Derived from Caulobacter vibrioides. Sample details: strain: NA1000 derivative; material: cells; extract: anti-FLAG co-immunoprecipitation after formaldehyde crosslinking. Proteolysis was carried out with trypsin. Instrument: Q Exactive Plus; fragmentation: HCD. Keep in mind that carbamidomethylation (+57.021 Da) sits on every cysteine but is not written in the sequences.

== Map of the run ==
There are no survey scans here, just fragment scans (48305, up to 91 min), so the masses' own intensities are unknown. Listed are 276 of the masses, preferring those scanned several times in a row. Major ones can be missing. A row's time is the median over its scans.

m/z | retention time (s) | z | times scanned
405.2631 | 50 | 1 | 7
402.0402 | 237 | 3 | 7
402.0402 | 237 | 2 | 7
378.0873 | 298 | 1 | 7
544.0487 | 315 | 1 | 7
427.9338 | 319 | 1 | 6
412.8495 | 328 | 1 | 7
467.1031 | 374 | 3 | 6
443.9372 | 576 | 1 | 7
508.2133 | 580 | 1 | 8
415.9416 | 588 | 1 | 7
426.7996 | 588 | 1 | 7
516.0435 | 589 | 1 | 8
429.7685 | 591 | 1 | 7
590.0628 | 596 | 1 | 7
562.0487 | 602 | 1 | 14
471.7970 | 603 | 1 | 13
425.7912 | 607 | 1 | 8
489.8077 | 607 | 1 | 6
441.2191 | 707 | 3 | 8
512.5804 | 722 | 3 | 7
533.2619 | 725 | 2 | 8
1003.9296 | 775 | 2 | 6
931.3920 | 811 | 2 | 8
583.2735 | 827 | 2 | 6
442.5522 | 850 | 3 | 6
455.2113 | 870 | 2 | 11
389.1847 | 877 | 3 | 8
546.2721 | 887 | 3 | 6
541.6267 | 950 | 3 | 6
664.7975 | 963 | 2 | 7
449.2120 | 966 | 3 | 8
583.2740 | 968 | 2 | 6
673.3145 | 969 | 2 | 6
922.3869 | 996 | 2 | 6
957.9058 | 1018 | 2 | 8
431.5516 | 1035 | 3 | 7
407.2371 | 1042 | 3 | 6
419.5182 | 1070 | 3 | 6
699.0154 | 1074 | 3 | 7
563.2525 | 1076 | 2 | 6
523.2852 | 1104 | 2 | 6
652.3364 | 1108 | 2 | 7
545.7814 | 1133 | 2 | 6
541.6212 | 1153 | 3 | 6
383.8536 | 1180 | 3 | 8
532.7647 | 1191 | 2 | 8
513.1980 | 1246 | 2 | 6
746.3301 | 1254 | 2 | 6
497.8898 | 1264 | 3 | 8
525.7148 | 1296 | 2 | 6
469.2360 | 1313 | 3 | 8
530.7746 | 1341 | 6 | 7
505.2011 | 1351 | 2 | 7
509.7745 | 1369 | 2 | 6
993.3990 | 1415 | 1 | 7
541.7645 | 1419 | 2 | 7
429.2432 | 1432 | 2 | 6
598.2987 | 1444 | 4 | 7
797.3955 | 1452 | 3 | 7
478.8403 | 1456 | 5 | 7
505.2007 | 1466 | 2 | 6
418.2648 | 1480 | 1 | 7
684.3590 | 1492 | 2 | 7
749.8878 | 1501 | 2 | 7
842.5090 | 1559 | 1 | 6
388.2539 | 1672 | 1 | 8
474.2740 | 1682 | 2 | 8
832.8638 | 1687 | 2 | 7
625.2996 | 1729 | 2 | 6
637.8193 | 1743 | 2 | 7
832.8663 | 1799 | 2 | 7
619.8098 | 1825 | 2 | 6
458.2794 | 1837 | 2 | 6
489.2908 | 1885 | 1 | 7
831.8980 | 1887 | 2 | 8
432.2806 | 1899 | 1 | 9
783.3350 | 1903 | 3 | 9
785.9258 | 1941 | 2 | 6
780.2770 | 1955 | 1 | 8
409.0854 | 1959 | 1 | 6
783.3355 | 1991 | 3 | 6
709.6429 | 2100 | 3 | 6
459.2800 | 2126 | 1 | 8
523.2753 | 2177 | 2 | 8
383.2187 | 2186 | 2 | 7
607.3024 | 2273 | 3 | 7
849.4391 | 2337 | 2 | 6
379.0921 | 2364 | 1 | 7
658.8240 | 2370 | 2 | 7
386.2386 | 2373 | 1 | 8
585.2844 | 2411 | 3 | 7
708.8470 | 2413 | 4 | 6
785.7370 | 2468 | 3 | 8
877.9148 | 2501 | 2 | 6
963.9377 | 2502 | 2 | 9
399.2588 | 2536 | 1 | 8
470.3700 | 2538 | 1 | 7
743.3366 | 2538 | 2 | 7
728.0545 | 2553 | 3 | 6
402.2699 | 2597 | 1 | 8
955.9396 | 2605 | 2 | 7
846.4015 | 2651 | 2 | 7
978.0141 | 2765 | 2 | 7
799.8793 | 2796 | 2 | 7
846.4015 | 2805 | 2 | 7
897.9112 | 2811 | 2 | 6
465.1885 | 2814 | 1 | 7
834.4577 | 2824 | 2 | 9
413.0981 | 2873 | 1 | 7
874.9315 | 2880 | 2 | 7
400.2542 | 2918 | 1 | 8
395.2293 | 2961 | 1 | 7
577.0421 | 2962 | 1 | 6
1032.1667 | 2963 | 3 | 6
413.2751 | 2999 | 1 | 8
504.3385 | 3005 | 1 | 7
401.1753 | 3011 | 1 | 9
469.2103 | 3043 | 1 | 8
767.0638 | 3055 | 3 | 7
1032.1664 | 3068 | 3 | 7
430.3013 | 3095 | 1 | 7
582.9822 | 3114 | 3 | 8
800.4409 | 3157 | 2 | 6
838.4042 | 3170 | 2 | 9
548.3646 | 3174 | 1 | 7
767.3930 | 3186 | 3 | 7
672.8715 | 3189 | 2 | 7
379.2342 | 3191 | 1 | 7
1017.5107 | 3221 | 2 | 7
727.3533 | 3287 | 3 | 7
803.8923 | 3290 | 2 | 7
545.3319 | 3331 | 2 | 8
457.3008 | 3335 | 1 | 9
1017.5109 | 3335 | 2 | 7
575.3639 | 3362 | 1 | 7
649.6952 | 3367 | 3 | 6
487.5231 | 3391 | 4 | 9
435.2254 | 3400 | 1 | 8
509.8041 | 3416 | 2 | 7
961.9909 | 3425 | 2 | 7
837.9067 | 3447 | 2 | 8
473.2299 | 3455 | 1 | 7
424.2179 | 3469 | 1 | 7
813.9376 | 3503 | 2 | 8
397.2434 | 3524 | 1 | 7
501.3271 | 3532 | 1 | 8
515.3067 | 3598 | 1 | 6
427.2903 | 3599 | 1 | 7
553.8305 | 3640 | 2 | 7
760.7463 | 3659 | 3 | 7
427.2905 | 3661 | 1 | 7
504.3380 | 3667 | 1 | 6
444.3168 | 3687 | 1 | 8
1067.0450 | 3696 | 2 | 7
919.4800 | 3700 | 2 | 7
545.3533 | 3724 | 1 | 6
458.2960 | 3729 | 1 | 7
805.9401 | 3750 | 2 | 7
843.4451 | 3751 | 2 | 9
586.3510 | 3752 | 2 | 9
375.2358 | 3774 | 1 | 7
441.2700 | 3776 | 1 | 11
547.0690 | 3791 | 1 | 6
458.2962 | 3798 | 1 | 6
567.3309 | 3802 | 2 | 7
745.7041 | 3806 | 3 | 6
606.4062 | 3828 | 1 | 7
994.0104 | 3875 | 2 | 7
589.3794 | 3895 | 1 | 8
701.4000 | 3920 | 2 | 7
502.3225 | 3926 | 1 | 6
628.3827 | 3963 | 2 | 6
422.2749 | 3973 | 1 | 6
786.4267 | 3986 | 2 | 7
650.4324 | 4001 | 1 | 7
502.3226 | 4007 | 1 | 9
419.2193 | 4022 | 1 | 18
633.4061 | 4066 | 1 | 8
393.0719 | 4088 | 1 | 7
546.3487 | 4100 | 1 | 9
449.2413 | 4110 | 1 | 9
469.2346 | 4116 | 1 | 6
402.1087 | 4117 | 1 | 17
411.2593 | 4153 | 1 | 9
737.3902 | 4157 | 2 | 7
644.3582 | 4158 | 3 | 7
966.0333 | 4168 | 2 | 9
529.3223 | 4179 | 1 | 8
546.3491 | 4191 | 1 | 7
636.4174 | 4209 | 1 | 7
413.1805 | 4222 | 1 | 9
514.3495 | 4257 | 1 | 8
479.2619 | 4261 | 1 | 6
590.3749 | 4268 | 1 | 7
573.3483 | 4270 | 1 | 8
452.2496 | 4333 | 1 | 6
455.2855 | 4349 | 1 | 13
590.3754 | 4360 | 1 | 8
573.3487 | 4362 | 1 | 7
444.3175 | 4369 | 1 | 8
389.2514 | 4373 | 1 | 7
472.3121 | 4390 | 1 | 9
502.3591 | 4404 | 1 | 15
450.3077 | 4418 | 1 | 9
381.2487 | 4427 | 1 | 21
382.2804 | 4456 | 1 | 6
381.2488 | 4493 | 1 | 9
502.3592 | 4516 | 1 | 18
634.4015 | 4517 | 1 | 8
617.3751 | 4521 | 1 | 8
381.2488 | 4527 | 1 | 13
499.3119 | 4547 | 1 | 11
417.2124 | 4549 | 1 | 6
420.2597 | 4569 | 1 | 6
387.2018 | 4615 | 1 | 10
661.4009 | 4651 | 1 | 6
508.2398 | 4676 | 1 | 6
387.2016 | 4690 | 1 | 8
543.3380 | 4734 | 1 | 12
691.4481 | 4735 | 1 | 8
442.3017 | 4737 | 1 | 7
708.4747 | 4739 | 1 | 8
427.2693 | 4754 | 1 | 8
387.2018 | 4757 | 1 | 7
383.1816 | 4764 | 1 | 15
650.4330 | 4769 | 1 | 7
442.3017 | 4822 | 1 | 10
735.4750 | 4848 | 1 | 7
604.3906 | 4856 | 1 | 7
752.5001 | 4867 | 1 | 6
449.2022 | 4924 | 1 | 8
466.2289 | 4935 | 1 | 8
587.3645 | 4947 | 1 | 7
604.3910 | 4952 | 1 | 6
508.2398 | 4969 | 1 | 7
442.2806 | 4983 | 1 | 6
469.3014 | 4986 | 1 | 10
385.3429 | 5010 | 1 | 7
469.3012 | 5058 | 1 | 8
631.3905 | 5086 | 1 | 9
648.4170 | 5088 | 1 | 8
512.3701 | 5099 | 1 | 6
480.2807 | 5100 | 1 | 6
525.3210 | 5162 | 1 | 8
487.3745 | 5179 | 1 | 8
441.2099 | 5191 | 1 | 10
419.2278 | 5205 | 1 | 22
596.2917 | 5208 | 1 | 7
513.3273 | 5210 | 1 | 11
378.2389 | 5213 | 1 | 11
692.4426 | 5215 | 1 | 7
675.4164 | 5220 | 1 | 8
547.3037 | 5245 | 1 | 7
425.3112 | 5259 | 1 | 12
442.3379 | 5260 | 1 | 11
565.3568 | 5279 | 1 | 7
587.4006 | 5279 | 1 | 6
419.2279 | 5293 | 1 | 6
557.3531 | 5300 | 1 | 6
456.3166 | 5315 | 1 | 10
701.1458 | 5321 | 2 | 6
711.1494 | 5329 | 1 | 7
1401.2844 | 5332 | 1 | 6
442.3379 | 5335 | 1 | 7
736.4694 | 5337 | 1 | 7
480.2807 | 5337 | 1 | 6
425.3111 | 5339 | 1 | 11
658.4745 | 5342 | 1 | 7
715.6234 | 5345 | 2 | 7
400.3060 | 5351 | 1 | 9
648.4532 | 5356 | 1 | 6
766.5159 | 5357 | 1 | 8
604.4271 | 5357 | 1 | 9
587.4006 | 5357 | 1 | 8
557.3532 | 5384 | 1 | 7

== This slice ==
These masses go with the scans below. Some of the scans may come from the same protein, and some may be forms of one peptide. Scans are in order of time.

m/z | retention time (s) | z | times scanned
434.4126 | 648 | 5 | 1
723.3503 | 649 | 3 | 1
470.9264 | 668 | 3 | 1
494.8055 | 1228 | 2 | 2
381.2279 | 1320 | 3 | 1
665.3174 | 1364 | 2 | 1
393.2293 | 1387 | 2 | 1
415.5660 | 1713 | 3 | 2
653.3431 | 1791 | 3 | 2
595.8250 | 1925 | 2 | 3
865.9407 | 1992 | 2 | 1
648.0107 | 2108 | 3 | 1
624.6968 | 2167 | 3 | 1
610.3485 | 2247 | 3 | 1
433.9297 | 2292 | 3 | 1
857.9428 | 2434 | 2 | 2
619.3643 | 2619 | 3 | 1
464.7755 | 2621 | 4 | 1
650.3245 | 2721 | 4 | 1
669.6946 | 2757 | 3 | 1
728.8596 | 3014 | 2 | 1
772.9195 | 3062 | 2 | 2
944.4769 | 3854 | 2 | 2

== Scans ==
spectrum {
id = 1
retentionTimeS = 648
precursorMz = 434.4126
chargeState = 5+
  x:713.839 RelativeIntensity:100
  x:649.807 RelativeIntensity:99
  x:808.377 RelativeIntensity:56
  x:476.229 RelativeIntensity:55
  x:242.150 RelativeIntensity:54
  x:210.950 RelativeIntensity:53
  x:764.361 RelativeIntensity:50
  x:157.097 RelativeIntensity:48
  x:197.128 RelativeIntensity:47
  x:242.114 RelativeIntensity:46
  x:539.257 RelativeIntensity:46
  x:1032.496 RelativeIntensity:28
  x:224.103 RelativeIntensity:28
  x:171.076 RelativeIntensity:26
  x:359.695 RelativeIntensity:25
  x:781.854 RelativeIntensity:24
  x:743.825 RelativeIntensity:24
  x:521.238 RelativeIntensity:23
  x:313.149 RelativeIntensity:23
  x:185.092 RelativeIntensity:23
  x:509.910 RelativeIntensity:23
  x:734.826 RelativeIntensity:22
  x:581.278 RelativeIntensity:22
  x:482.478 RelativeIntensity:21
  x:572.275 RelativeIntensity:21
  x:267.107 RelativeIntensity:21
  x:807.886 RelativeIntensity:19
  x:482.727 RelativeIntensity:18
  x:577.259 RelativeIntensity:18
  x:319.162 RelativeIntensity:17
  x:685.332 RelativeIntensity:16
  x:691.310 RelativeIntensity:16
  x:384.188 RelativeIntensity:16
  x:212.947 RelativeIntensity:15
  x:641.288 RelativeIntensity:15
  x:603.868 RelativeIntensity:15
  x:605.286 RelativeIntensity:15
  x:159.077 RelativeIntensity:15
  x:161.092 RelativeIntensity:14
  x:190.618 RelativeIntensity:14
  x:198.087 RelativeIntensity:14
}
Identified fragments: [(319.162, "y3"), (359.695, "y6++"), (1032.496, "y9"), (581.278, "y10++"), (649.807, "y11++"), (685.332, "y12++"), (713.839, "y13++"), (476.229, "y13+++"), (764.361, "y14++"), (509.910, "y14+++"), (807.886, "y15++"), (242.150, "b3"), (572.275, "y5-H2O"), (641.288, "y11-NH3++"), (157.097, "int PS-CO"), (159.077, "int AS"), (185.092, "int PS"), (197.128, "int VP"), (224.103, "int PSG-H2O"), (242.114, "int PSG"), (267.107, "int HE"), (313.149, "int PSGA")]
Match: AAVPSGASTGAHEANEKRDGDK (confidence 90%)
Source protein: Enolase (eno, B8GW68)

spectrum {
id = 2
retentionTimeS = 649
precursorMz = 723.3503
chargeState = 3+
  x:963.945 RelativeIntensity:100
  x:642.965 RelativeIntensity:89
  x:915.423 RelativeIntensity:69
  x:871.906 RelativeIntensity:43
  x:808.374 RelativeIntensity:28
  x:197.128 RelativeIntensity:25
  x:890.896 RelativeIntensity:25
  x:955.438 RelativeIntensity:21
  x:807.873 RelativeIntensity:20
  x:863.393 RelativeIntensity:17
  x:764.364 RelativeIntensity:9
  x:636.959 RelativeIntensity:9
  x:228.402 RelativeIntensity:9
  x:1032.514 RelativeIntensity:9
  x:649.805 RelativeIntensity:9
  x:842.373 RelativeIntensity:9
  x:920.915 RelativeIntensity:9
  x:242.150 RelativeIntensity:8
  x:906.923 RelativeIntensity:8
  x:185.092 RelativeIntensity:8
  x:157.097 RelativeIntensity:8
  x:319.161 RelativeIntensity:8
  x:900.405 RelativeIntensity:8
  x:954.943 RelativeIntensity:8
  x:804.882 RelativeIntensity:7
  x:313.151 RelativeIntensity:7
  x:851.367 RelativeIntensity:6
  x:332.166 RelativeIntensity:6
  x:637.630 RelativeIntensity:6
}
The same neutral mass as scan 1, in a different charge state and at about the same time. Recurring here: scan 1's b3, y3, y9, y11++, y14++ and y15++.
Identified fragments: [(319.161, "y3"), (1032.514, "y9"), (649.805, "y11++"), (764.364, "y14++"), (807.873, "y15++"), (871.906, "y17++"), (915.423, "y18++"), (963.945, "y19++"), (642.965, "y19+++"), (242.150, "b3"), (863.393, "y17-NH3++"), (906.923, "y18-NH3++"), (954.943, "y19-H2O++"), (955.438, "y19-NH3++"), (157.097, "int PS-CO"), (185.092, "int PS"), (197.128, "int VP"), (313.151, "int PSGA"), (808.374, "y15++ M+1")]
Match: AAVPSGASTGAHEANEKRDGDK (confidence 90%)
Source protein: Enolase (eno, B8GW68)

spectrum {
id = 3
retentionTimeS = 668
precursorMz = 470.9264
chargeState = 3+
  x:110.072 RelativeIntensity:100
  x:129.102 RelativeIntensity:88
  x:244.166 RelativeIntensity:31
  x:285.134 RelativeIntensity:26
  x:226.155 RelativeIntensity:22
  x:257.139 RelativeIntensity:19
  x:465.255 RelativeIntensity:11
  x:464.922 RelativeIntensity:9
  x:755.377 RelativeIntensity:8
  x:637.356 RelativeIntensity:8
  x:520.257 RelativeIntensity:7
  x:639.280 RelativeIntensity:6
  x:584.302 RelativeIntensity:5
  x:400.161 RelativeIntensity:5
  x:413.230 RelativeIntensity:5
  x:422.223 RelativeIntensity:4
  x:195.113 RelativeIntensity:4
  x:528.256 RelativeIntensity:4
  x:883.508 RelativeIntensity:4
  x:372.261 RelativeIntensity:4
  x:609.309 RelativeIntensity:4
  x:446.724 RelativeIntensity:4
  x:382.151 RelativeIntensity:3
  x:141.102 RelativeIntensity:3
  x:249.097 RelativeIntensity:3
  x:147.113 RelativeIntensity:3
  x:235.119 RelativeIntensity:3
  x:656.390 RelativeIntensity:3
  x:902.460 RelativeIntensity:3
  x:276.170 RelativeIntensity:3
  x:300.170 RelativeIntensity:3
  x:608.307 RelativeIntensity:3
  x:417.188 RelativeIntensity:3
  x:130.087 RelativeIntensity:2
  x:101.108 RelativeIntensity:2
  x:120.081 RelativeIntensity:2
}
Identified fragments: [(147.113, "y1"), (244.166, "y2"), (372.261, "y3"), (656.390, "y5"), (883.508, "y7"), (637.356, "y10++"), (285.134, "b2"), (400.161, "b3"), (528.256, "b4"), (755.377, "b6"), (446.724, "b7++"), (520.257, "b8++"), (584.302, "b9++"), (129.102, "y1-H2O"), (130.087, "y1-NH3"), (226.155, "y2-H2O"), (382.151, "b3-H2O"), (609.309, "b5-H2O"), (257.139, "a2"), (464.922, "parent-H2O+++"), (465.255, "parent-NH3+++"), (276.170, "int FK"), (413.230, "int HFK"), (101.108, "K immonium"), (110.072, "H immonium"), (120.081, "F immonium")]
Match: HFDKVQHFKPK (confidence 99%)
Source protein: Ribosomal RNA large subunit methyltransferase E (rlmE, Q9A7V4)

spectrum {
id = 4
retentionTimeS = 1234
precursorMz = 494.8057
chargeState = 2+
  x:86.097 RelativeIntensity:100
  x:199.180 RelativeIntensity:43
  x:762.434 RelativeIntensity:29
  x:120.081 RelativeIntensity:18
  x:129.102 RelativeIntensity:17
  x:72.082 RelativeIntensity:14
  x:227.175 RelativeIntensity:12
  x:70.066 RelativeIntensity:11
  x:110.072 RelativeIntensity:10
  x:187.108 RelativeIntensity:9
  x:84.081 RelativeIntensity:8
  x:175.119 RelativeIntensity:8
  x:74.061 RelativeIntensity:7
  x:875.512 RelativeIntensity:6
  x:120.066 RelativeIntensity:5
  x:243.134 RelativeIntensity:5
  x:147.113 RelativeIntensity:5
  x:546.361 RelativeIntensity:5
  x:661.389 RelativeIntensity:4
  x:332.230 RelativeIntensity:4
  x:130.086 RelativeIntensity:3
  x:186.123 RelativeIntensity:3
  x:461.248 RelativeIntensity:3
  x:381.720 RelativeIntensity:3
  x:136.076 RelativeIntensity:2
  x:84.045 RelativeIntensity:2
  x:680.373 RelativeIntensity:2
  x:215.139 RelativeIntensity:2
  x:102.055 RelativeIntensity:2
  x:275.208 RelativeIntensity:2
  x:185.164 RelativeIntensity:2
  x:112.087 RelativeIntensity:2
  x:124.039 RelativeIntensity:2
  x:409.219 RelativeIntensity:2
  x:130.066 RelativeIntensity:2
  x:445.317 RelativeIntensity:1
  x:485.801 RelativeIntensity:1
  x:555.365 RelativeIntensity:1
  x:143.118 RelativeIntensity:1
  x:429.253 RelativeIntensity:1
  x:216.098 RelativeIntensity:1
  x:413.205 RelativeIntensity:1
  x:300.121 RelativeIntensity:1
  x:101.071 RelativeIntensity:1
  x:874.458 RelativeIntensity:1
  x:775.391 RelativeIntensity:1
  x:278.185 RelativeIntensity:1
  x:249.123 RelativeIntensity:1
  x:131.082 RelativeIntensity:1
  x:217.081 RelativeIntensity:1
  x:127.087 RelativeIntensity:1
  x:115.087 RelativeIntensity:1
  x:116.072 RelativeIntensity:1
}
Identified fragments: [(147.113, "y1"), (275.208, "y2"), (332.230, "y3"), (445.317, "y4"), (546.361, "y5"), (661.389, "y6"), (762.434, "y7"), (381.720, "y7++"), (875.512, "y8"), (227.175, "b2"), (129.102, "y1-H2O"), (130.086, "y1-NH3"), (429.253, "y8-H2O++"), (199.180, "a2"), (485.801, "parent-H2O++"), (186.123, "int GK"), (215.139, "int LT"), (217.081, "int TD"), (74.061, "T immonium"), (84.081, "K-NH3 immonium"), (86.097, "L/I immonium")]
Match: LLTDTLGKK (confidence 99%)
Source protein: Enolase (eno, B8GW68)

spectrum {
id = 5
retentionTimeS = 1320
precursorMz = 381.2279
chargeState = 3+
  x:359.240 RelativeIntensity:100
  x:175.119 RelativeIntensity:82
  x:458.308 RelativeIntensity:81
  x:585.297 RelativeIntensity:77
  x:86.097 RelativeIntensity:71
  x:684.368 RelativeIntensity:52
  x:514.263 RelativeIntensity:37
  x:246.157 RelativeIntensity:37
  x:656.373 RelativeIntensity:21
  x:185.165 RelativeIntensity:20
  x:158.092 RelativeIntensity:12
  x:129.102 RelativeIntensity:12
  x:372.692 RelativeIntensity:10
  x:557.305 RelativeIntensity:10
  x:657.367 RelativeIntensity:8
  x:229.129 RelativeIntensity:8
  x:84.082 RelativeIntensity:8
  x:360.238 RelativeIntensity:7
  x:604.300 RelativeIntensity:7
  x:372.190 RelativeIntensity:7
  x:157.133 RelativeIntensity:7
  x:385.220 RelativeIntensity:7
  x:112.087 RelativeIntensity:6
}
Identified fragments: [(175.119, "y1"), (246.157, "y2"), (359.240, "y3"), (458.308, "y4"), (385.220, "b3"), (514.263, "b4"), (585.297, "b5"), (684.368, "b6"), (158.092, "y1-NH3"), (229.129, "y2-NH3"), (557.305, "a5"), (656.373, "a6"), (86.097, "L/I immonium"), (112.087, "R-NH3 immonium")]
Match: LRDEAVVLAR (confidence 99%)
Source protein: Putative acyl-CoA synthetase CCNA_01223 (CCNA_01223, A0A0H3C605)

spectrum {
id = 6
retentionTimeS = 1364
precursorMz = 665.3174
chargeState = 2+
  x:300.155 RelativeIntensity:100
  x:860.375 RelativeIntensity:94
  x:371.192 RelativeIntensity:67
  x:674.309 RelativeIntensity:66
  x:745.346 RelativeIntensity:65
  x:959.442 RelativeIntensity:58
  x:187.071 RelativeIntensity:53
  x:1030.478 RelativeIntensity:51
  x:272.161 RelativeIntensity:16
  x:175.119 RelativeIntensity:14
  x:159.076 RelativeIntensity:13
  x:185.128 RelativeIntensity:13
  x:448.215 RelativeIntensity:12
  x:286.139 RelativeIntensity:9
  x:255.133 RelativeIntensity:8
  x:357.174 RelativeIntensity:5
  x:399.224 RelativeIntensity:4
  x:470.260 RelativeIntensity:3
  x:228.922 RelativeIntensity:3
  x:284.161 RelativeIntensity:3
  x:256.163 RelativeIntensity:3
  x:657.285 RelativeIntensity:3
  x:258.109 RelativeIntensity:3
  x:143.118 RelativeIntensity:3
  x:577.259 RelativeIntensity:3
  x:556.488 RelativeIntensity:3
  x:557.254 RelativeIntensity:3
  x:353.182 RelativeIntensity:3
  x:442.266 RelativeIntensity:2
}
Identified fragments: [(175.119, "y1"), (448.215, "y4"), (577.259, "y5"), (674.309, "y6"), (745.346, "y7"), (860.375, "y8"), (959.442, "y9"), (1030.478, "y10"), (187.071, "b2"), (300.155, "b3"), (371.192, "b4"), (470.260, "b5"), (657.285, "y6-NH3"), (353.182, "b4-H2O"), (159.076, "a2"), (272.161, "a3"), (442.266, "a5"), (185.128, "int AL"), (256.163, "int ALA"), (286.139, "int AVD"), (357.174, "int AVDA"), (399.224, "int LAVD")]
Match: DALAVDAPEGSER (confidence 99%)
Source protein: Putative acyl-CoA synthetase CCNA_01223 (CCNA_01223, A0A0H3C605)

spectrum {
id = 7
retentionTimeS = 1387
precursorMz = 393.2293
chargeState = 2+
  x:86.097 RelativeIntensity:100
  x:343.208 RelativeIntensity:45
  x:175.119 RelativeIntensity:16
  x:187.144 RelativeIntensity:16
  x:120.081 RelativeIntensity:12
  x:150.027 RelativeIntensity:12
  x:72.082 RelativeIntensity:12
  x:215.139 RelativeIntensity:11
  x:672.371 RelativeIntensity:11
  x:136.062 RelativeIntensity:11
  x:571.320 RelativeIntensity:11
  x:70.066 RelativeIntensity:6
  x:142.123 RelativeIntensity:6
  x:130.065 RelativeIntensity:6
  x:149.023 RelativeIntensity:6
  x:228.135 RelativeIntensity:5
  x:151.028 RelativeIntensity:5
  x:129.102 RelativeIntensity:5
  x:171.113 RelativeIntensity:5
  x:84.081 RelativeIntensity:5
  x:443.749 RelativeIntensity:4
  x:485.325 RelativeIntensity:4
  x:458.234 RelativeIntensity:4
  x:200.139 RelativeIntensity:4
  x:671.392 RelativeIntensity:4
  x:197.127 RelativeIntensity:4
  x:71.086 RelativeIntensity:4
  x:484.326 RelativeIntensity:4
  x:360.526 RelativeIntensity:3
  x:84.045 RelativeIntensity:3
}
Identified fragments: [(175.119, "y1"), (343.208, "y3"), (458.234, "y4"), (571.320, "y5"), (672.371, "y6"), (215.139, "b2"), (197.127, "b2-H2O"), (187.144, "a2"), (70.066, "P immonium"), (86.097, "L/I immonium")]
Match: LTLDPAR (confidence 99%)
Source protein: Two-component response regulator chvI (chvI, A0A0H3C437)

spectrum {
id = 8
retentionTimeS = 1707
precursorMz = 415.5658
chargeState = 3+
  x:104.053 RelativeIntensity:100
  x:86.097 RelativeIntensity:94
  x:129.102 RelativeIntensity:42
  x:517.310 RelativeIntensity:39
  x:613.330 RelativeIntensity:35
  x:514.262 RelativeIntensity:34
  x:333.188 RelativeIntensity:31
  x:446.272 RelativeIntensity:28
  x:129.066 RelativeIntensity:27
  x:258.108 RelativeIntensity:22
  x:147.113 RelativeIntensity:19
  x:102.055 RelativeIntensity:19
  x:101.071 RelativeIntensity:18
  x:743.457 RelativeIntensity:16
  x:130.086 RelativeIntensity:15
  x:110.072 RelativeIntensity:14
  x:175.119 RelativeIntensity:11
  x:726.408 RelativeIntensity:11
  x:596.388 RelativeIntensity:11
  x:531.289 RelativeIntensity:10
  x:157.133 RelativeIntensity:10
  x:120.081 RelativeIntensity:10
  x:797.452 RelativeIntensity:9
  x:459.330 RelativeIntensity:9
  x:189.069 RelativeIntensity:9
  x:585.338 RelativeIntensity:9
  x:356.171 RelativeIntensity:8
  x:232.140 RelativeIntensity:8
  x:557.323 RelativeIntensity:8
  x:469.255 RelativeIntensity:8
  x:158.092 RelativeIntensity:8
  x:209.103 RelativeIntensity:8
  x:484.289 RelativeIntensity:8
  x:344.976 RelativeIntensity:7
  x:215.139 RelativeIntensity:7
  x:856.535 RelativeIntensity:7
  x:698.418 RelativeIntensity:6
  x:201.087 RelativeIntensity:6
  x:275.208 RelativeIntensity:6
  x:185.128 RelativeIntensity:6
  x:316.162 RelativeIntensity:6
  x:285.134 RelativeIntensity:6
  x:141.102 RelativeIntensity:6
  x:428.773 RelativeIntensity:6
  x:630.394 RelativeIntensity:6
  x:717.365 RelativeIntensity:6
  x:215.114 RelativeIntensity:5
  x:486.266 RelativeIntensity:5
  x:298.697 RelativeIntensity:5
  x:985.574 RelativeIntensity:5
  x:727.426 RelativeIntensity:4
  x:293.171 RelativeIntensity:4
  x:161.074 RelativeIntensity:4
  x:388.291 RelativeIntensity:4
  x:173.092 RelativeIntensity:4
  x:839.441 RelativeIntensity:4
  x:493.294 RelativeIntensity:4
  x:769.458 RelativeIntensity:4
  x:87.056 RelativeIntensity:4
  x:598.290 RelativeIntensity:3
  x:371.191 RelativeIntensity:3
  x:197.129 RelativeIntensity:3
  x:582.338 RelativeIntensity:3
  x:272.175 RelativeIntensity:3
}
Identified fragments: [(147.113, "y1"), (275.208, "y2"), (388.291, "y3"), (459.330, "y4"), (596.388, "y5"), (298.697, "y5++"), (743.457, "y6"), (856.535, "y7"), (428.773, "y7++"), (985.574, "y8"), (493.294, "y8++"), (557.323, "y10++"), (189.069, "b2"), (129.102, "y1-H2O"), (130.086, "y1-NH3"), (484.289, "y8-H2O++"), (161.074, "a2"), (101.071, "int GA-CO"), (129.066, "int GA"), (157.133, "int AL-CO"), (173.092, "int AE-CO"), (185.128, "int AL"), (201.087, "int AE"), (209.103, "int HA"), (258.108, "int GAE"), (285.134, "int FH"), (356.171, "int FHA"), (371.191, "int GAEI"), (469.255, "int IFHA"), (86.097, "L/I immonium"), (102.055, "E immonium"), (104.053, "M immonium"), (110.072, "H immonium"), (120.081, "F immonium")]
Match: MGAEIFHALKK (confidence 99%)
Source protein: Enolase (eno, B8GW68)
Probably co-isolated: VREEVLALTGR, charge 3, m/z 414.91; its peaks: y1 175.119, y2 232.140, y3 333.188, y4 446.272, b4 514.262, y5 517.310, b5 613.330, y6 630.394, b6 726.408, b7 797.452

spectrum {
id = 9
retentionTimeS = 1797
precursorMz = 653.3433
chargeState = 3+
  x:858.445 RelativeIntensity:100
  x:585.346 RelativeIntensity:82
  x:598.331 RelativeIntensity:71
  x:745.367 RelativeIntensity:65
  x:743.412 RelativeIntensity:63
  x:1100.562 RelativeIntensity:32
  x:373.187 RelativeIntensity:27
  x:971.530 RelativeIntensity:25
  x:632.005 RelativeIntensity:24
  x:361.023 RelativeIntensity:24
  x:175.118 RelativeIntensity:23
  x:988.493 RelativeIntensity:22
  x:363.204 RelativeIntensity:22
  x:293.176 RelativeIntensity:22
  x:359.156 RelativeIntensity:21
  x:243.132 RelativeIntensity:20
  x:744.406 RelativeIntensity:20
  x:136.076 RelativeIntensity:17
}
Identified fragments: [(175.118, "y1"), (585.346, "y5"), (293.176, "y5++"), (743.412, "y7"), (971.530, "y9"), (598.331, "b5"), (745.367, "b6"), (373.187, "b6++"), (858.445, "b7"), (1100.562, "b9"), (363.204, "y7-H2O++"), (632.005, "parent-CH4SO+++"), (243.132, "int IE")]
Match: RVDNLM(+15.99)IELDGTPNKAR (confidence 99%)
Source protein: Enolase (eno, B8GW68)

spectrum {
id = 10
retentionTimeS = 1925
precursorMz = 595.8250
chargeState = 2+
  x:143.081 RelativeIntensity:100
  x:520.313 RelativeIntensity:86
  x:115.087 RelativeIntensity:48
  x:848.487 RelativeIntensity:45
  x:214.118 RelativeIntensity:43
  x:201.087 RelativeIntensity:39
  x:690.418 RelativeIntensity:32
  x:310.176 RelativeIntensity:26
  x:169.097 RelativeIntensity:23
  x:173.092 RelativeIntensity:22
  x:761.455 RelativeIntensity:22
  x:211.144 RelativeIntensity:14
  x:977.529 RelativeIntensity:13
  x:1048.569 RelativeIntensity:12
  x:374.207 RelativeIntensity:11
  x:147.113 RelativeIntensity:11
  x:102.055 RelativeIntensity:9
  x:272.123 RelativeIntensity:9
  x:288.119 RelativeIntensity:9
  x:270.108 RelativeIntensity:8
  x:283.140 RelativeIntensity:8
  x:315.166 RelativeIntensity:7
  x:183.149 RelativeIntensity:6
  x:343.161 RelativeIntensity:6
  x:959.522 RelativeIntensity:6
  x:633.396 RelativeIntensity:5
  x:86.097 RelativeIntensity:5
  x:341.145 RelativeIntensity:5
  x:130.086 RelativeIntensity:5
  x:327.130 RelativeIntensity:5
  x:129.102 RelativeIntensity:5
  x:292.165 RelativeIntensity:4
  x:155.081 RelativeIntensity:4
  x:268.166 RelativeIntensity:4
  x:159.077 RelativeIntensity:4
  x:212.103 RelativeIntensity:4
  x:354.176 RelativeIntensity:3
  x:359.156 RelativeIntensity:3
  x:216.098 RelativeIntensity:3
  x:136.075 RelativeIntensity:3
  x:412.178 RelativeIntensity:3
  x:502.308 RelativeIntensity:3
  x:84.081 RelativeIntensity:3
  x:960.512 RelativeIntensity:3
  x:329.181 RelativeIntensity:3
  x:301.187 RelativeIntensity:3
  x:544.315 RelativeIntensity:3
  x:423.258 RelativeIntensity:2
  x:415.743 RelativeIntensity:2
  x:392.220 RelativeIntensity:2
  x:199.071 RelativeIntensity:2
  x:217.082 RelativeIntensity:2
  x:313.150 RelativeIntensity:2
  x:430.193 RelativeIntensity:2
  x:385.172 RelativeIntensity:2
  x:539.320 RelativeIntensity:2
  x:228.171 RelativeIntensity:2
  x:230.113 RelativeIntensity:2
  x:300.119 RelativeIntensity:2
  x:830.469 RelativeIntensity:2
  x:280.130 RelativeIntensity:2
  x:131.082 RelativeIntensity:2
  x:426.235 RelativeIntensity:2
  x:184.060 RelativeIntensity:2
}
Identified fragments: [(147.113, "y1"), (310.176, "y2"), (423.258, "y3"), (520.313, "y4"), (633.396, "y5"), (690.418, "y6"), (761.455, "y7"), (848.487, "y8"), (977.529, "y9"), (1048.569, "y10"), (143.081, "b2"), (214.118, "b3"), (343.161, "b4"), (430.193, "b5"), (129.102, "y1-H2O"), (130.086, "y1-NH3"), (292.165, "y2-H2O"), (830.469, "y8-H2O"), (415.743, "y8-H2O++"), (959.522, "y9-H2O"), (960.512, "y9-NH3"), (412.178, "b5-H2O"), (115.087, "a2"), (315.166, "a4"), (131.082, "int SA-CO"), (159.077, "int SA"), (173.092, "int AE-CO"), (183.149, "int LP-CO"), (199.071, "int ES-H2O"), (201.087, "int AE"), (211.144, "int LP"), (216.098, "int SAG"), (217.082, "int ES"), (268.166, "int GLP"), (270.108, "int AES-H2O"), (272.123, "int AAE"), (288.119, "int AES"), (329.181, "int SAGL"), (359.156, "int AAES"), (374.207, "int PLY"), (84.081, "K-NH3 immonium"), (86.097, "L/I immonium"), (102.055, "E immonium"), (136.075, "Y immonium")]
Match: AAAESAGLPLYK (confidence 99%)
Source protein: Enolase (eno, B8GW68)

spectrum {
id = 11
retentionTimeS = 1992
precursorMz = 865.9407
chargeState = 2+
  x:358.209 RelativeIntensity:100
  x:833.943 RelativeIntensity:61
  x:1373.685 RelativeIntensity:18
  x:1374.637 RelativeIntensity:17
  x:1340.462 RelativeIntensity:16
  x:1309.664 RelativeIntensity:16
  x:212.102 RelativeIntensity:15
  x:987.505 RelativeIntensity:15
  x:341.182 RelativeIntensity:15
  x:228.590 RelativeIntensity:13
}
Identified fragments: [(358.209, "y3"), (987.505, "b8"), (1373.685, "b12"), (341.182, "y3-NH3"), (833.943, "parent-CH4SO++"), (212.102, "int PN")]
Match: RVDNLM(+15.99)IELDGTPNK (confidence 60%); or none of these (confidence 40%)
Source protein: Enolase (eno, B8GW68), if the peptide is right

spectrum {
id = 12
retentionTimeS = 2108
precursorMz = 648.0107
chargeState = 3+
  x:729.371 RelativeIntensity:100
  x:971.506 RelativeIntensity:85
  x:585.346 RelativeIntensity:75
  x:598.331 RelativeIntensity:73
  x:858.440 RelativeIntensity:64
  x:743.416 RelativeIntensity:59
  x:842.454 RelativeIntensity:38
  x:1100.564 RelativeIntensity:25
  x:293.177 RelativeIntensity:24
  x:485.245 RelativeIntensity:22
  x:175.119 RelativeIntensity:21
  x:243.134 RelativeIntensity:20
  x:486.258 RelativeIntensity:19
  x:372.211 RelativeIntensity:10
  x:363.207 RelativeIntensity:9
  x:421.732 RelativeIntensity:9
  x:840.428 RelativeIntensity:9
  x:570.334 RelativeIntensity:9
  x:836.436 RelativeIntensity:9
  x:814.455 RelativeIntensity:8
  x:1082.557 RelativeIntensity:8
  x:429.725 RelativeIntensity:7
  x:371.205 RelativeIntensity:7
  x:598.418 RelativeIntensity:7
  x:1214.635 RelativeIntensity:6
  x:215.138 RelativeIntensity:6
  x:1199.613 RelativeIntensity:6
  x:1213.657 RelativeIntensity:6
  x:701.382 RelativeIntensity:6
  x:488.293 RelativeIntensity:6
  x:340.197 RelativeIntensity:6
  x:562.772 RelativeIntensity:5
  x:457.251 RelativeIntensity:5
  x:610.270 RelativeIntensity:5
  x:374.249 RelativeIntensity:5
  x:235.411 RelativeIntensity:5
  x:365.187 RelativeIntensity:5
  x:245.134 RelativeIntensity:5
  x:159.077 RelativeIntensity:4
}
Compared with scan 9, the neutral mass is about 16.00 Da lighter. Shared peaks include scan 9's b5, y1, y5, y5++ and y7. Shifted by that mass, divided by the ion's charge: that scan's b6 to 729.371, b6++ to 365.187, b7 to 842.454.
Identified fragments: [(175.119, "y1"), (374.249, "y3"), (488.293, "y4"), (585.346, "y5"), (293.177, "y5++"), (743.416, "y7"), (372.211, "y7++"), (858.440, "y8"), (429.725, "y8++"), (1100.564, "y10"), (1213.657, "y11"), (371.205, "b3"), (485.245, "b4"), (598.331, "b5"), (729.371, "b6"), (365.187, "b6++"), (842.454, "b7"), (421.732, "b7++"), (971.506, "b8"), (486.258, "b8++"), (1199.613, "b10"), (363.207, "y7-H2O++"), (840.428, "y8-H2O"), (1082.557, "y10-H2O"), (457.251, "a4"), (570.334, "a5"), (814.455, "a7"), (159.077, "int GT"), (215.138, "int IE-CO"), (243.134, "int IE"), (245.134, "int LM"), (340.197, "int PNK")]
Match: RVDNLMIELDGTPNKAR (confidence 99%)
Source protein: Enolase (eno, B8GW68)

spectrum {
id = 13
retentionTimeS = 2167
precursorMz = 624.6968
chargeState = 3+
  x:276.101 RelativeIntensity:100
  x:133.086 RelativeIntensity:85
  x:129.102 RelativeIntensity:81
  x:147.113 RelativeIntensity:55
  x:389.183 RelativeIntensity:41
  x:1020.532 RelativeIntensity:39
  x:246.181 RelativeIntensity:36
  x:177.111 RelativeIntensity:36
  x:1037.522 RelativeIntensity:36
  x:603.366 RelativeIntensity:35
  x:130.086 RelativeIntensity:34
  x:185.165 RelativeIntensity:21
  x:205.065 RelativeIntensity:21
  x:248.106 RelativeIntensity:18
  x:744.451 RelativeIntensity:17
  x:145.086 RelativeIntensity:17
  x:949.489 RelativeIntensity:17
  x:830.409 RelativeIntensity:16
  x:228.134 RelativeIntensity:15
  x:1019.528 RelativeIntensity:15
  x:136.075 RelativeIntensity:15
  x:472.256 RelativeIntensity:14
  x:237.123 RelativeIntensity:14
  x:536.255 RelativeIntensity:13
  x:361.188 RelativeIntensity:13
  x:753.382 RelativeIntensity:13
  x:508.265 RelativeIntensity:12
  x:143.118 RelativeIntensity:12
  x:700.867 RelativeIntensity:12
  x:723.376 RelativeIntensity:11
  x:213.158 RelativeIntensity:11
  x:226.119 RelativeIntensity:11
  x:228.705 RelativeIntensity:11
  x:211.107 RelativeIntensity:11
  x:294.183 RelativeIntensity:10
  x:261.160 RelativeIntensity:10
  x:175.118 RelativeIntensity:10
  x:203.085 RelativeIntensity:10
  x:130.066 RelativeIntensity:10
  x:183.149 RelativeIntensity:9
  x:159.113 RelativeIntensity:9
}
Identified fragments: [(147.113, "y1"), (246.181, "y2"), (744.451, "y7"), (830.409, "b7"), (508.265, "b9++"), (700.867, "b13++"), (129.102, "y1-H2O"), (130.086, "y1-NH3")]
Match: RLQM(+15.99)GLDKGLANSILVK (confidence 90%)
Source protein: Enolase (eno, B8GW68)

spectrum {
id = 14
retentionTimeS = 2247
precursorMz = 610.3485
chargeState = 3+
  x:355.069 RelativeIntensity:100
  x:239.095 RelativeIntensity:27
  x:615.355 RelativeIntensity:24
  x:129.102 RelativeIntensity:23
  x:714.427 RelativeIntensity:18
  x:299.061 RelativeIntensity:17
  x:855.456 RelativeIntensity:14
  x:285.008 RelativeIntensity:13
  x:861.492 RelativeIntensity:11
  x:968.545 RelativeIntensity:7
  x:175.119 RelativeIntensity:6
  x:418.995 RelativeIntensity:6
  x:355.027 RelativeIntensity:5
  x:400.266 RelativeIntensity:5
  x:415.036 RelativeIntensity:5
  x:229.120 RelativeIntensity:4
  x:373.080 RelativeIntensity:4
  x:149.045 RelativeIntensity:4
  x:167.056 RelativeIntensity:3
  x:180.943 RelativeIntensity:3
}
Identified fragments: [(175.119, "y1"), (400.266, "y3"), (615.355, "y5"), (714.427, "y6"), (861.492, "y7"), (855.456, "b8"), (968.545, "b9")]
Match: KVQLVGDDLFVTNPKR (confidence 90%)
Source protein: Enolase (eno, B8GW68)

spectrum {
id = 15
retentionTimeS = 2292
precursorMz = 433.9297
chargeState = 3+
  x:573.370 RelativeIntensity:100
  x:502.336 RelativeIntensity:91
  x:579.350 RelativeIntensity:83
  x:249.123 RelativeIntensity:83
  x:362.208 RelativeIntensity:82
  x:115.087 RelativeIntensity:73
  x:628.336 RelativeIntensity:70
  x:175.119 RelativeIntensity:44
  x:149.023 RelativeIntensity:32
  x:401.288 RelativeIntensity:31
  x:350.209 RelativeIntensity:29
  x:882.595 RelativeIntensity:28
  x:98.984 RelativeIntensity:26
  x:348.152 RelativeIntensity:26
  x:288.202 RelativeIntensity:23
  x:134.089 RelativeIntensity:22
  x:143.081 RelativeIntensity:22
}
Identified fragments: [(175.119, "y1"), (288.202, "y2"), (401.288, "y3"), (502.336, "y4"), (573.370, "y5"), (579.350, "y10++"), (143.081, "b2"), (628.336, "b6"), (115.087, "a2")]
Match: AALRESVATLLR (confidence 99%)
Source protein: Putative acyl-CoA synthetase CCNA_01223 (CCNA_01223, A0A0H3C605)

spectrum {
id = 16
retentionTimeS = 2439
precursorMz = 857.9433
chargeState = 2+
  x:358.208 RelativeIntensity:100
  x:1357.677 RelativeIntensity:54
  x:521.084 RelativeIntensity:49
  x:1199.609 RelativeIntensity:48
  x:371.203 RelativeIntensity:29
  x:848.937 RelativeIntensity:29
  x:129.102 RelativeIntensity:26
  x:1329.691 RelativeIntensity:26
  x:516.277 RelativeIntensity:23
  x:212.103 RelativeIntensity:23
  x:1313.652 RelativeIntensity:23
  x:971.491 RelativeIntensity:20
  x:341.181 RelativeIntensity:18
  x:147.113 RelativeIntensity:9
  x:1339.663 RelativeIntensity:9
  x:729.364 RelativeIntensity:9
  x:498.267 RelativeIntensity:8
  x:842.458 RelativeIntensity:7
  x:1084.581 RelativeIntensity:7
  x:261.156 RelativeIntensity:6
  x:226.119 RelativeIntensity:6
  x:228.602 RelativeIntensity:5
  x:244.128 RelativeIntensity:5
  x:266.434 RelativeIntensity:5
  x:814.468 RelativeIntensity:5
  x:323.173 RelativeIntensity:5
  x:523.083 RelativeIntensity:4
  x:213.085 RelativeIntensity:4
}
Against scan 12, this peptide measures about 227.14 Da lighter. The peaks in common include scan 12's b3, b6, b7, b8 and b10. Moved by the same mass: that scan's y3 to 147.113 (y1 here), y4 to 261.156 (y2 here), y5 to 358.208 (y3 here), y7 to 516.277 (y5 here).
Identified fragments: [(147.113, "y1"), (261.156, "y2"), (358.208, "y3"), (516.277, "y5"), (371.203, "b3"), (729.364, "b6"), (842.458, "b7"), (971.491, "b8"), (1084.581, "b9"), (1199.609, "b10"), (1357.677, "b12"), (129.102, "y1-H2O"), (244.128, "y2-NH3"), (341.181, "y3-NH3"), (498.267, "y5-H2O"), (1339.663, "b12-H2O"), (848.937, "parent-H2O++"), (212.103, "int PN")]
Match: RVDNLMIELDGTPNK (confidence 99%)
Source protein: Enolase (eno, B8GW68)

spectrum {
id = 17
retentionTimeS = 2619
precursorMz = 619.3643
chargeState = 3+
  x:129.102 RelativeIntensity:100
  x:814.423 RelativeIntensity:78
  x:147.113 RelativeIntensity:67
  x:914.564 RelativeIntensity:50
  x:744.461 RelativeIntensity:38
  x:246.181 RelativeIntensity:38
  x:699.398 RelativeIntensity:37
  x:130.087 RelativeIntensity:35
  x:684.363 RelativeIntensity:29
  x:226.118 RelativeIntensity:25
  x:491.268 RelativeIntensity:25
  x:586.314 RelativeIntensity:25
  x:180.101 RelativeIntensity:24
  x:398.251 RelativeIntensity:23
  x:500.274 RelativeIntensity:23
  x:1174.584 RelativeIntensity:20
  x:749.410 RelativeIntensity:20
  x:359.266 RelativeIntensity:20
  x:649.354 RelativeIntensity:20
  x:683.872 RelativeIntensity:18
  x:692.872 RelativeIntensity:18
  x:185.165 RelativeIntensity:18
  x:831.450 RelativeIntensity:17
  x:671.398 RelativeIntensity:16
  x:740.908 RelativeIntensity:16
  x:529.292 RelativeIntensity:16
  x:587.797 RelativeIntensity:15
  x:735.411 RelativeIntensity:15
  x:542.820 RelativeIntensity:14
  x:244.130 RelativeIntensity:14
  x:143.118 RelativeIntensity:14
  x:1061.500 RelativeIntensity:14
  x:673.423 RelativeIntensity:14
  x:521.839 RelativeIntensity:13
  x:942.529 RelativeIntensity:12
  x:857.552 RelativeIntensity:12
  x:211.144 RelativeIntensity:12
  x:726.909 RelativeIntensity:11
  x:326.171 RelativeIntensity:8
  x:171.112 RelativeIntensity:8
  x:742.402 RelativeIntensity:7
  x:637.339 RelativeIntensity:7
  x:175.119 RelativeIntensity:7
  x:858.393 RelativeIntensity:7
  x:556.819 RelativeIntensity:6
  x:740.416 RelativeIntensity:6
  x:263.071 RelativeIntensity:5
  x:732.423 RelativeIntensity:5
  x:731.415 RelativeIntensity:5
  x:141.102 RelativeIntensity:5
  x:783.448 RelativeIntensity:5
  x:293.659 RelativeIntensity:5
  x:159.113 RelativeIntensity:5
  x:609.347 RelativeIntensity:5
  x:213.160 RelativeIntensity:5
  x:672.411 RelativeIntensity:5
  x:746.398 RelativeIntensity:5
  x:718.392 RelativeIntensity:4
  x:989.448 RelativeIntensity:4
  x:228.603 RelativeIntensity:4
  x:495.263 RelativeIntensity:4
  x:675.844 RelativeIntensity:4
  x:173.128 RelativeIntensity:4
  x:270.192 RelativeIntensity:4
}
Compared with scan 13, this peptide measures about 16.00 Da lighter. Shared peaks include scan 13's y1, y2 and y7. Moved by the same mass, divided by the ion's charge: scan 13's b7 to 814.423, b9++ to 500.274, b13++ to 692.872.
Identified fragments: [(147.113, "y1"), (246.181, "y2"), (359.266, "y3"), (673.423, "y6"), (744.461, "y7"), (857.552, "y8"), (914.564, "y9"), (521.839, "y10++"), (270.192, "b2"), (398.251, "b3"), (529.292, "b4"), (586.314, "b5"), (293.659, "b5++"), (699.398, "b6"), (814.423, "b7"), (942.529, "b8"), (500.274, "b9++"), (556.819, "b10++"), (649.354, "b12++"), (692.872, "b13++"), (749.410, "b14++"), (129.102, "y1-H2O"), (130.087, "y1-NH3"), (491.268, "b9-H2O++"), (683.872, "b13-H2O++"), (684.363, "b13-NH3++"), (740.416, "b14-H2O++"), (740.908, "b14-NH3++"), (671.398, "a6"), (143.118, "int GL-CO"), (171.112, "int GL"), (185.165, "int LV-CO"), (213.160, "int LV"), (244.130, "int DK")]
Match: RLQMGLDKGLANSILVK (confidence 99%)
Source protein: Enolase (eno, B8GW68)

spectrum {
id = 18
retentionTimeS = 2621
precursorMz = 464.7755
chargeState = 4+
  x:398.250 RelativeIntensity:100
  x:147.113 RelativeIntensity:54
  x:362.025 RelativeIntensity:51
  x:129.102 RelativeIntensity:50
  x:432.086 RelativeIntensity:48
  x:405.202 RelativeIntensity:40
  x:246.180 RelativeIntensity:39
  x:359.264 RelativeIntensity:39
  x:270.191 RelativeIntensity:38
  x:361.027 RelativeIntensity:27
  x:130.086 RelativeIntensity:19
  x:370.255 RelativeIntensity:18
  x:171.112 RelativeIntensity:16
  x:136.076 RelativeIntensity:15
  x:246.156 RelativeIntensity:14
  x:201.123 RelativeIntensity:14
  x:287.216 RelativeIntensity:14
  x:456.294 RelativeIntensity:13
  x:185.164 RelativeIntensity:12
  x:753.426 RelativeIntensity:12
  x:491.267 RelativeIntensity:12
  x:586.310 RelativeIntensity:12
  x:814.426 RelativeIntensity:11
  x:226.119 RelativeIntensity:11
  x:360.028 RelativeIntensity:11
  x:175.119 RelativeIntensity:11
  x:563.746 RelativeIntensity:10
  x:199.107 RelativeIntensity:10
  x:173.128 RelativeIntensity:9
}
Same neutral mass as scan 17, in a different charge state and at about the same time. Recurring here: scan 17's b2, b3, b5, b7, y1, y2 and y3.
Identified fragments: [(147.113, "y1"), (246.180, "y2"), (359.264, "y3"), (270.191, "b2"), (398.250, "b3"), (586.310, "b5"), (814.426, "b7"), (129.102, "y1-H2O"), (130.086, "y1-NH3"), (491.267, "b9-H2O++"), (370.255, "a3"), (171.112, "int GL"), (173.128, "int SI-CO"), (201.123, "int SI")]
Match: RLQMGLDKGLANSILVK (confidence 90%)
Source protein: Enolase (eno, B8GW68)

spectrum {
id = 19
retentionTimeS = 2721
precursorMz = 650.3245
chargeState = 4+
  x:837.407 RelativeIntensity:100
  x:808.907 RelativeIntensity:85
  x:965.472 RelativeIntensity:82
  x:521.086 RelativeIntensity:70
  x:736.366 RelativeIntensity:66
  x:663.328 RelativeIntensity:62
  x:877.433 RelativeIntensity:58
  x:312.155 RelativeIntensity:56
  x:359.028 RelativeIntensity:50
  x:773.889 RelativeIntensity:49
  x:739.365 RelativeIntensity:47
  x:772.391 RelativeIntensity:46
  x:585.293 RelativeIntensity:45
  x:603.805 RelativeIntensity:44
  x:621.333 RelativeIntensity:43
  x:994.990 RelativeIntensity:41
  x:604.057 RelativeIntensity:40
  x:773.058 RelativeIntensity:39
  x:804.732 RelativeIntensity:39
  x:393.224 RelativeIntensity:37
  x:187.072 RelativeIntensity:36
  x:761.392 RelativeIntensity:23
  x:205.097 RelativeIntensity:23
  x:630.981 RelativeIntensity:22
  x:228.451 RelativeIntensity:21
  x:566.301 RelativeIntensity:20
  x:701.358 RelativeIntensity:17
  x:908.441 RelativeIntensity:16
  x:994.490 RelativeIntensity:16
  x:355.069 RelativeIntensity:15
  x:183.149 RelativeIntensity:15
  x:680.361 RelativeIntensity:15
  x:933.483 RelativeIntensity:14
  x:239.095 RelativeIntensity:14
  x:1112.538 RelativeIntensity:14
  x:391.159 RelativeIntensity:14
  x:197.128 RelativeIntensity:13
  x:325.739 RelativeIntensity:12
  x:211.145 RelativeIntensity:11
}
Identified fragments: [(566.301, "y10++"), (680.361, "y12++"), (808.907, "y15++"), (877.433, "y16++"), (585.293, "y16+++"), (630.981, "y17+++"), (994.490, "y18++"), (663.328, "y18+++"), (739.365, "y20+++"), (772.391, "y21+++"), (804.732, "y22+++"), (603.805, "y22++++"), (187.072, "b2"), (736.366, "y13-NH3++"), (312.155, "int PVD"), (604.057, "y22++++ M+1")]
Match: DAPVDLPHHAGELDVEREMAGLAR (confidence 90%)
Source protein: Probable glycine dehydrogenase (decarboxylating) subunit 1 (gcvPA, B8H4V4)
Probably co-isolated: ADFGATDLDAFR, charge 2, m/z 649.80; its peaks: b4 391.159, y3 393.224, y5 621.333, y7 837.407, y9 965.472, y10 1112.538

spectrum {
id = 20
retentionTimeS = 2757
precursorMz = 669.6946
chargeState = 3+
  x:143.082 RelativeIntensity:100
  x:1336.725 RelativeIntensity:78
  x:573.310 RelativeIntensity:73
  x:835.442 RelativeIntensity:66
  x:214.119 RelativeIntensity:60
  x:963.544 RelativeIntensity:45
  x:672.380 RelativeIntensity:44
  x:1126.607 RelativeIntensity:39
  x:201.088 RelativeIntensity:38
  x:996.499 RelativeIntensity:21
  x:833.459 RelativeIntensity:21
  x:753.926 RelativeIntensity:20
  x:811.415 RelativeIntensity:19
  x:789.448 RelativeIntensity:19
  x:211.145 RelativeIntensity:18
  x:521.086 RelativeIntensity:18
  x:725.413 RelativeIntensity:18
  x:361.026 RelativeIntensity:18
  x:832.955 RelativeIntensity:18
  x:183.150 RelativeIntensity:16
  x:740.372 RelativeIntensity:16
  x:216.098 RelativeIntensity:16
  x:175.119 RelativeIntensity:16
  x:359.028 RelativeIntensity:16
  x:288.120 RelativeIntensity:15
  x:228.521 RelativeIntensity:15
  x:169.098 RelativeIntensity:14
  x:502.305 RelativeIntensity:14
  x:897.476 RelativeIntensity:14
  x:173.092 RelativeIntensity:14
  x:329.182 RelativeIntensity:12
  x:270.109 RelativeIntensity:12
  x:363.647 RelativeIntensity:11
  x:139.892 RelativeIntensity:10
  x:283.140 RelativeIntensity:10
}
Compared with scan 10, the neutral mass is about 816.43 Da heavier. The peaks in common include that scan's b2 and b3. Moved by the same mass: that scan's y1 to 963.544 (y9 here), y2 to 1126.607 (y10 here), y4 to 1336.725 (y12 here).
Identified fragments: [(175.119, "y1"), (573.310, "y6"), (672.380, "y7"), (835.442, "y8"), (963.544, "y9"), (1126.607, "y10"), (1336.725, "y12"), (725.413, "y13++"), (753.926, "y14++"), (789.448, "y15++"), (832.955, "y16++"), (897.476, "y17++"), (143.082, "b2"), (214.119, "b3"), (173.092, "int AE-CO"), (183.150, "int LP-CO"), (201.088, "int AE"), (211.145, "int LP"), (216.098, "int SAG"), (270.109, "int AES-H2O"), (288.120, "int AES"), (329.182, "int SAGL"), (502.305, "int PLYK"), (833.459, "y16++ M+1")]
Match: AAAESAGLPLYKYVGGVNAR (confidence 99%)
Source protein: Enolase (eno, B8GW68)

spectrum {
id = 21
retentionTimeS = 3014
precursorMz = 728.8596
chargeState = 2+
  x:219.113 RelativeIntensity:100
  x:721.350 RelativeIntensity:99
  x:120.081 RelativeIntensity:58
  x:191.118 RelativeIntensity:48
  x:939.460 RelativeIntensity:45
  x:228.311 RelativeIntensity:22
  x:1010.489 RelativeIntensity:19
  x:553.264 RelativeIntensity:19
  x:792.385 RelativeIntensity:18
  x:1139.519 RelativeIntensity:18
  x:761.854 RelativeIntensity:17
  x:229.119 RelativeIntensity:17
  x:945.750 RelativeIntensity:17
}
Identified fragments: [(553.264, "y5"), (721.350, "y7"), (792.385, "y8"), (939.460, "y9"), (1010.489, "y10"), (1139.519, "y11"), (219.113, "b2"), (191.118, "a2"), (229.119, "int VE"), (120.081, "F immonium")]
Match: AFVEAFAPAGFSDK (confidence 99%)
Source protein: Putative acyl-CoA synthetase CCNA_01223 (CCNA_01223, A0A0H3C605)

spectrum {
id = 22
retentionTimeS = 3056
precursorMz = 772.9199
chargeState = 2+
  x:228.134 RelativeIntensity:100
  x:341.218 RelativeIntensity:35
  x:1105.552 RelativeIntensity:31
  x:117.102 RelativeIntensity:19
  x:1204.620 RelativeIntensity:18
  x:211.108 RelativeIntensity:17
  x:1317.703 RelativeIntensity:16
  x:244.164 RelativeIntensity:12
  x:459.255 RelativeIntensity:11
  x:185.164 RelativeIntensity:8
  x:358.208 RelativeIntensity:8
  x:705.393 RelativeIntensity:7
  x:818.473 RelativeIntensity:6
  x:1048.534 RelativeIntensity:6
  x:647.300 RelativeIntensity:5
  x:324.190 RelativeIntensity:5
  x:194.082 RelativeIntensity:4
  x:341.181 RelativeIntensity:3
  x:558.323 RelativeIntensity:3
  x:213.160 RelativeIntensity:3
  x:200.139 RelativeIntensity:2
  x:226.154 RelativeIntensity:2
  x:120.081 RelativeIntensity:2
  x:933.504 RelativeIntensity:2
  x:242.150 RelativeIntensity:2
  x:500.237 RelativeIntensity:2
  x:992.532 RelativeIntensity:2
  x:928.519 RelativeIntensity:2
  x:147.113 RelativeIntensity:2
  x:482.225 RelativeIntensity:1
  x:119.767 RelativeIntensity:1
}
Identified fragments: [(147.113, "y1"), (244.164, "y2"), (358.208, "y3"), (459.255, "y4"), (558.323, "y5"), (705.393, "y6"), (818.473, "y7"), (933.504, "y8"), (1048.534, "y9"), (1105.552, "y10"), (1204.620, "y11"), (1317.703, "y12"), (228.134, "b2"), (341.218, "b3"), (226.154, "y2-H2O"), (341.181, "y3-NH3"), (211.108, "b2-NH3"), (324.190, "b3-NH3"), (200.139, "a2"), (185.164, "int LV-CO"), (213.160, "int LV"), (242.150, "int QL"), (120.081, "F immonium")]
Match: VQLVGDDLFVTNPK (confidence 99%)
Source protein: Enolase (eno, B8GW68)

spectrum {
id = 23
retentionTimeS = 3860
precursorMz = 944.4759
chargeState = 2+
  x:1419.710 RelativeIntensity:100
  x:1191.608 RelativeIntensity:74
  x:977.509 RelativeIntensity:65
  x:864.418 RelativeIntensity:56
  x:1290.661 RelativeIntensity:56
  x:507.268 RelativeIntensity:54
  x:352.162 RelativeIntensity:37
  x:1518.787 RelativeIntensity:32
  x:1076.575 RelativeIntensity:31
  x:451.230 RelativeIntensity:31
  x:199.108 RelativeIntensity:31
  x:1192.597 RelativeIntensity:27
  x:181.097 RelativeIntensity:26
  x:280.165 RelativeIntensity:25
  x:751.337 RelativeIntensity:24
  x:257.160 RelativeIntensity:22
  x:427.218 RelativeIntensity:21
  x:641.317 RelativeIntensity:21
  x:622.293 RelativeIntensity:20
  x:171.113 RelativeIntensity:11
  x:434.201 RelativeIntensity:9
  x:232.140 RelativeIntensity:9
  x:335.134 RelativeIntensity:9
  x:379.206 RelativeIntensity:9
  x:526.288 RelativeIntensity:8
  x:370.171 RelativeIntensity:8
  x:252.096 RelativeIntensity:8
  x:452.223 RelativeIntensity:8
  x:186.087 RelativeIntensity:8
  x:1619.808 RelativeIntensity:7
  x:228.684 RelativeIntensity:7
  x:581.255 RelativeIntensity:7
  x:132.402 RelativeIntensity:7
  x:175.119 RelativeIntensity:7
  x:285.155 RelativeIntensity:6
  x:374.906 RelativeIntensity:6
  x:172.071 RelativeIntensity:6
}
Identified fragments: [(175.119, "y1"), (232.140, "y2"), (379.206, "y3"), (507.268, "y5"), (622.293, "y6"), (751.337, "y7"), (864.418, "y8"), (977.509, "y9"), (1076.575, "y10"), (1191.608, "y11"), (1290.661, "y12"), (1419.710, "y13"), (1518.787, "y14"), (1619.808, "y15"), (172.071, "b2"), (370.171, "b4"), (252.096, "b3-NH3"), (352.162, "b4-H2O"), (451.230, "b5-H2O"), (452.223, "b5-NH3"), (581.255, "b6-NH3"), (171.113, "int PT-CO"), (181.097, "int PT-H2O"), (199.108, "int PT"), (427.218, "int PTVE"), (526.288, "int PTVEV"), (641.317, "int PTVEVD")]
Match: GNPTVEVDVILEDGAFGR (confidence 99%)
Source protein: Enolase (eno, B8GW68)

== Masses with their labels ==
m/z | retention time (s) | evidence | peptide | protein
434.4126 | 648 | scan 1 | AAVPSGASTGAHEANEKRDGDK | eno
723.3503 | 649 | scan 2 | AAVPSGASTGAHEANEKRDGDK | eno
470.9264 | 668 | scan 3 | HFDKVQHFKPK | rlmE
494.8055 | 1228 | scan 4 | LLTDTLGKK | eno
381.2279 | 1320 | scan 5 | LRDEAVVLAR | CCNA_01223
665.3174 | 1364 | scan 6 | DALAVDAPEGSER | CCNA_01223
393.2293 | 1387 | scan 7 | LTLDPAR | chvI
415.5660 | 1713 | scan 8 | MGAEIFHALKK | eno
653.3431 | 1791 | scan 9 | RVDNLM(+15.99)IELDGTPNKAR | eno
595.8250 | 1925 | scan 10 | AAAESAGLPLYK | eno
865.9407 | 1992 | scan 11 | RVDNLM(+15.99)IELDGTPNK (uncertain) | eno, if the peptide is right
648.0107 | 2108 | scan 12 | RVDNLMIELDGTPNKAR | eno
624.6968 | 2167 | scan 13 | RLQM(+15.99)GLDKGLANSILVK | eno
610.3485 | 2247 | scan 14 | KVQLVGDDLFVTNPKR | eno
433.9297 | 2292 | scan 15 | AALRESVATLLR | CCNA_01223
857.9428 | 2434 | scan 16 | RVDNLMIELDGTPNK | eno
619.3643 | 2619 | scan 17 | RLQMGLDKGLANSILVK | eno
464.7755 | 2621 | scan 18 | RLQMGLDKGLANSILVK | eno
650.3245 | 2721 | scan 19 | DAPVDLPHHAGELDVEREMAGLAR | gcvPA
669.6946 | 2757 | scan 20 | AAAESAGLPLYKYVGGVNAR | eno
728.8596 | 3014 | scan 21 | AFVEAFAPAGFSDK | CCNA_01223
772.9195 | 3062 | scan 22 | VQLVGDDLFVTNPK | eno
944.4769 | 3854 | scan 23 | GNPTVEVDVILEDGAFGR | eno

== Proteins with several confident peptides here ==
- Scans 1, 2, 4, 8, 9, 10, 12, 13, 14, 16, 17, 18, 20, 22 and 23: 11 peptides of Enolase (eno, B8GW68). These scans cover residues 17-56, 89-105, 121-140, 181-191 and 298-337 of its 426 residues. Scan 11 may belong here too.
- Scans 5, 6, 15 and 21: 4 peptides of Putative acyl-CoA synthetase CCNA_01223 (CCNA_01223, A0A0H3C605). These scans cover residues 56-65, 317-330, 367-379 and 520-531 of its 572 residues.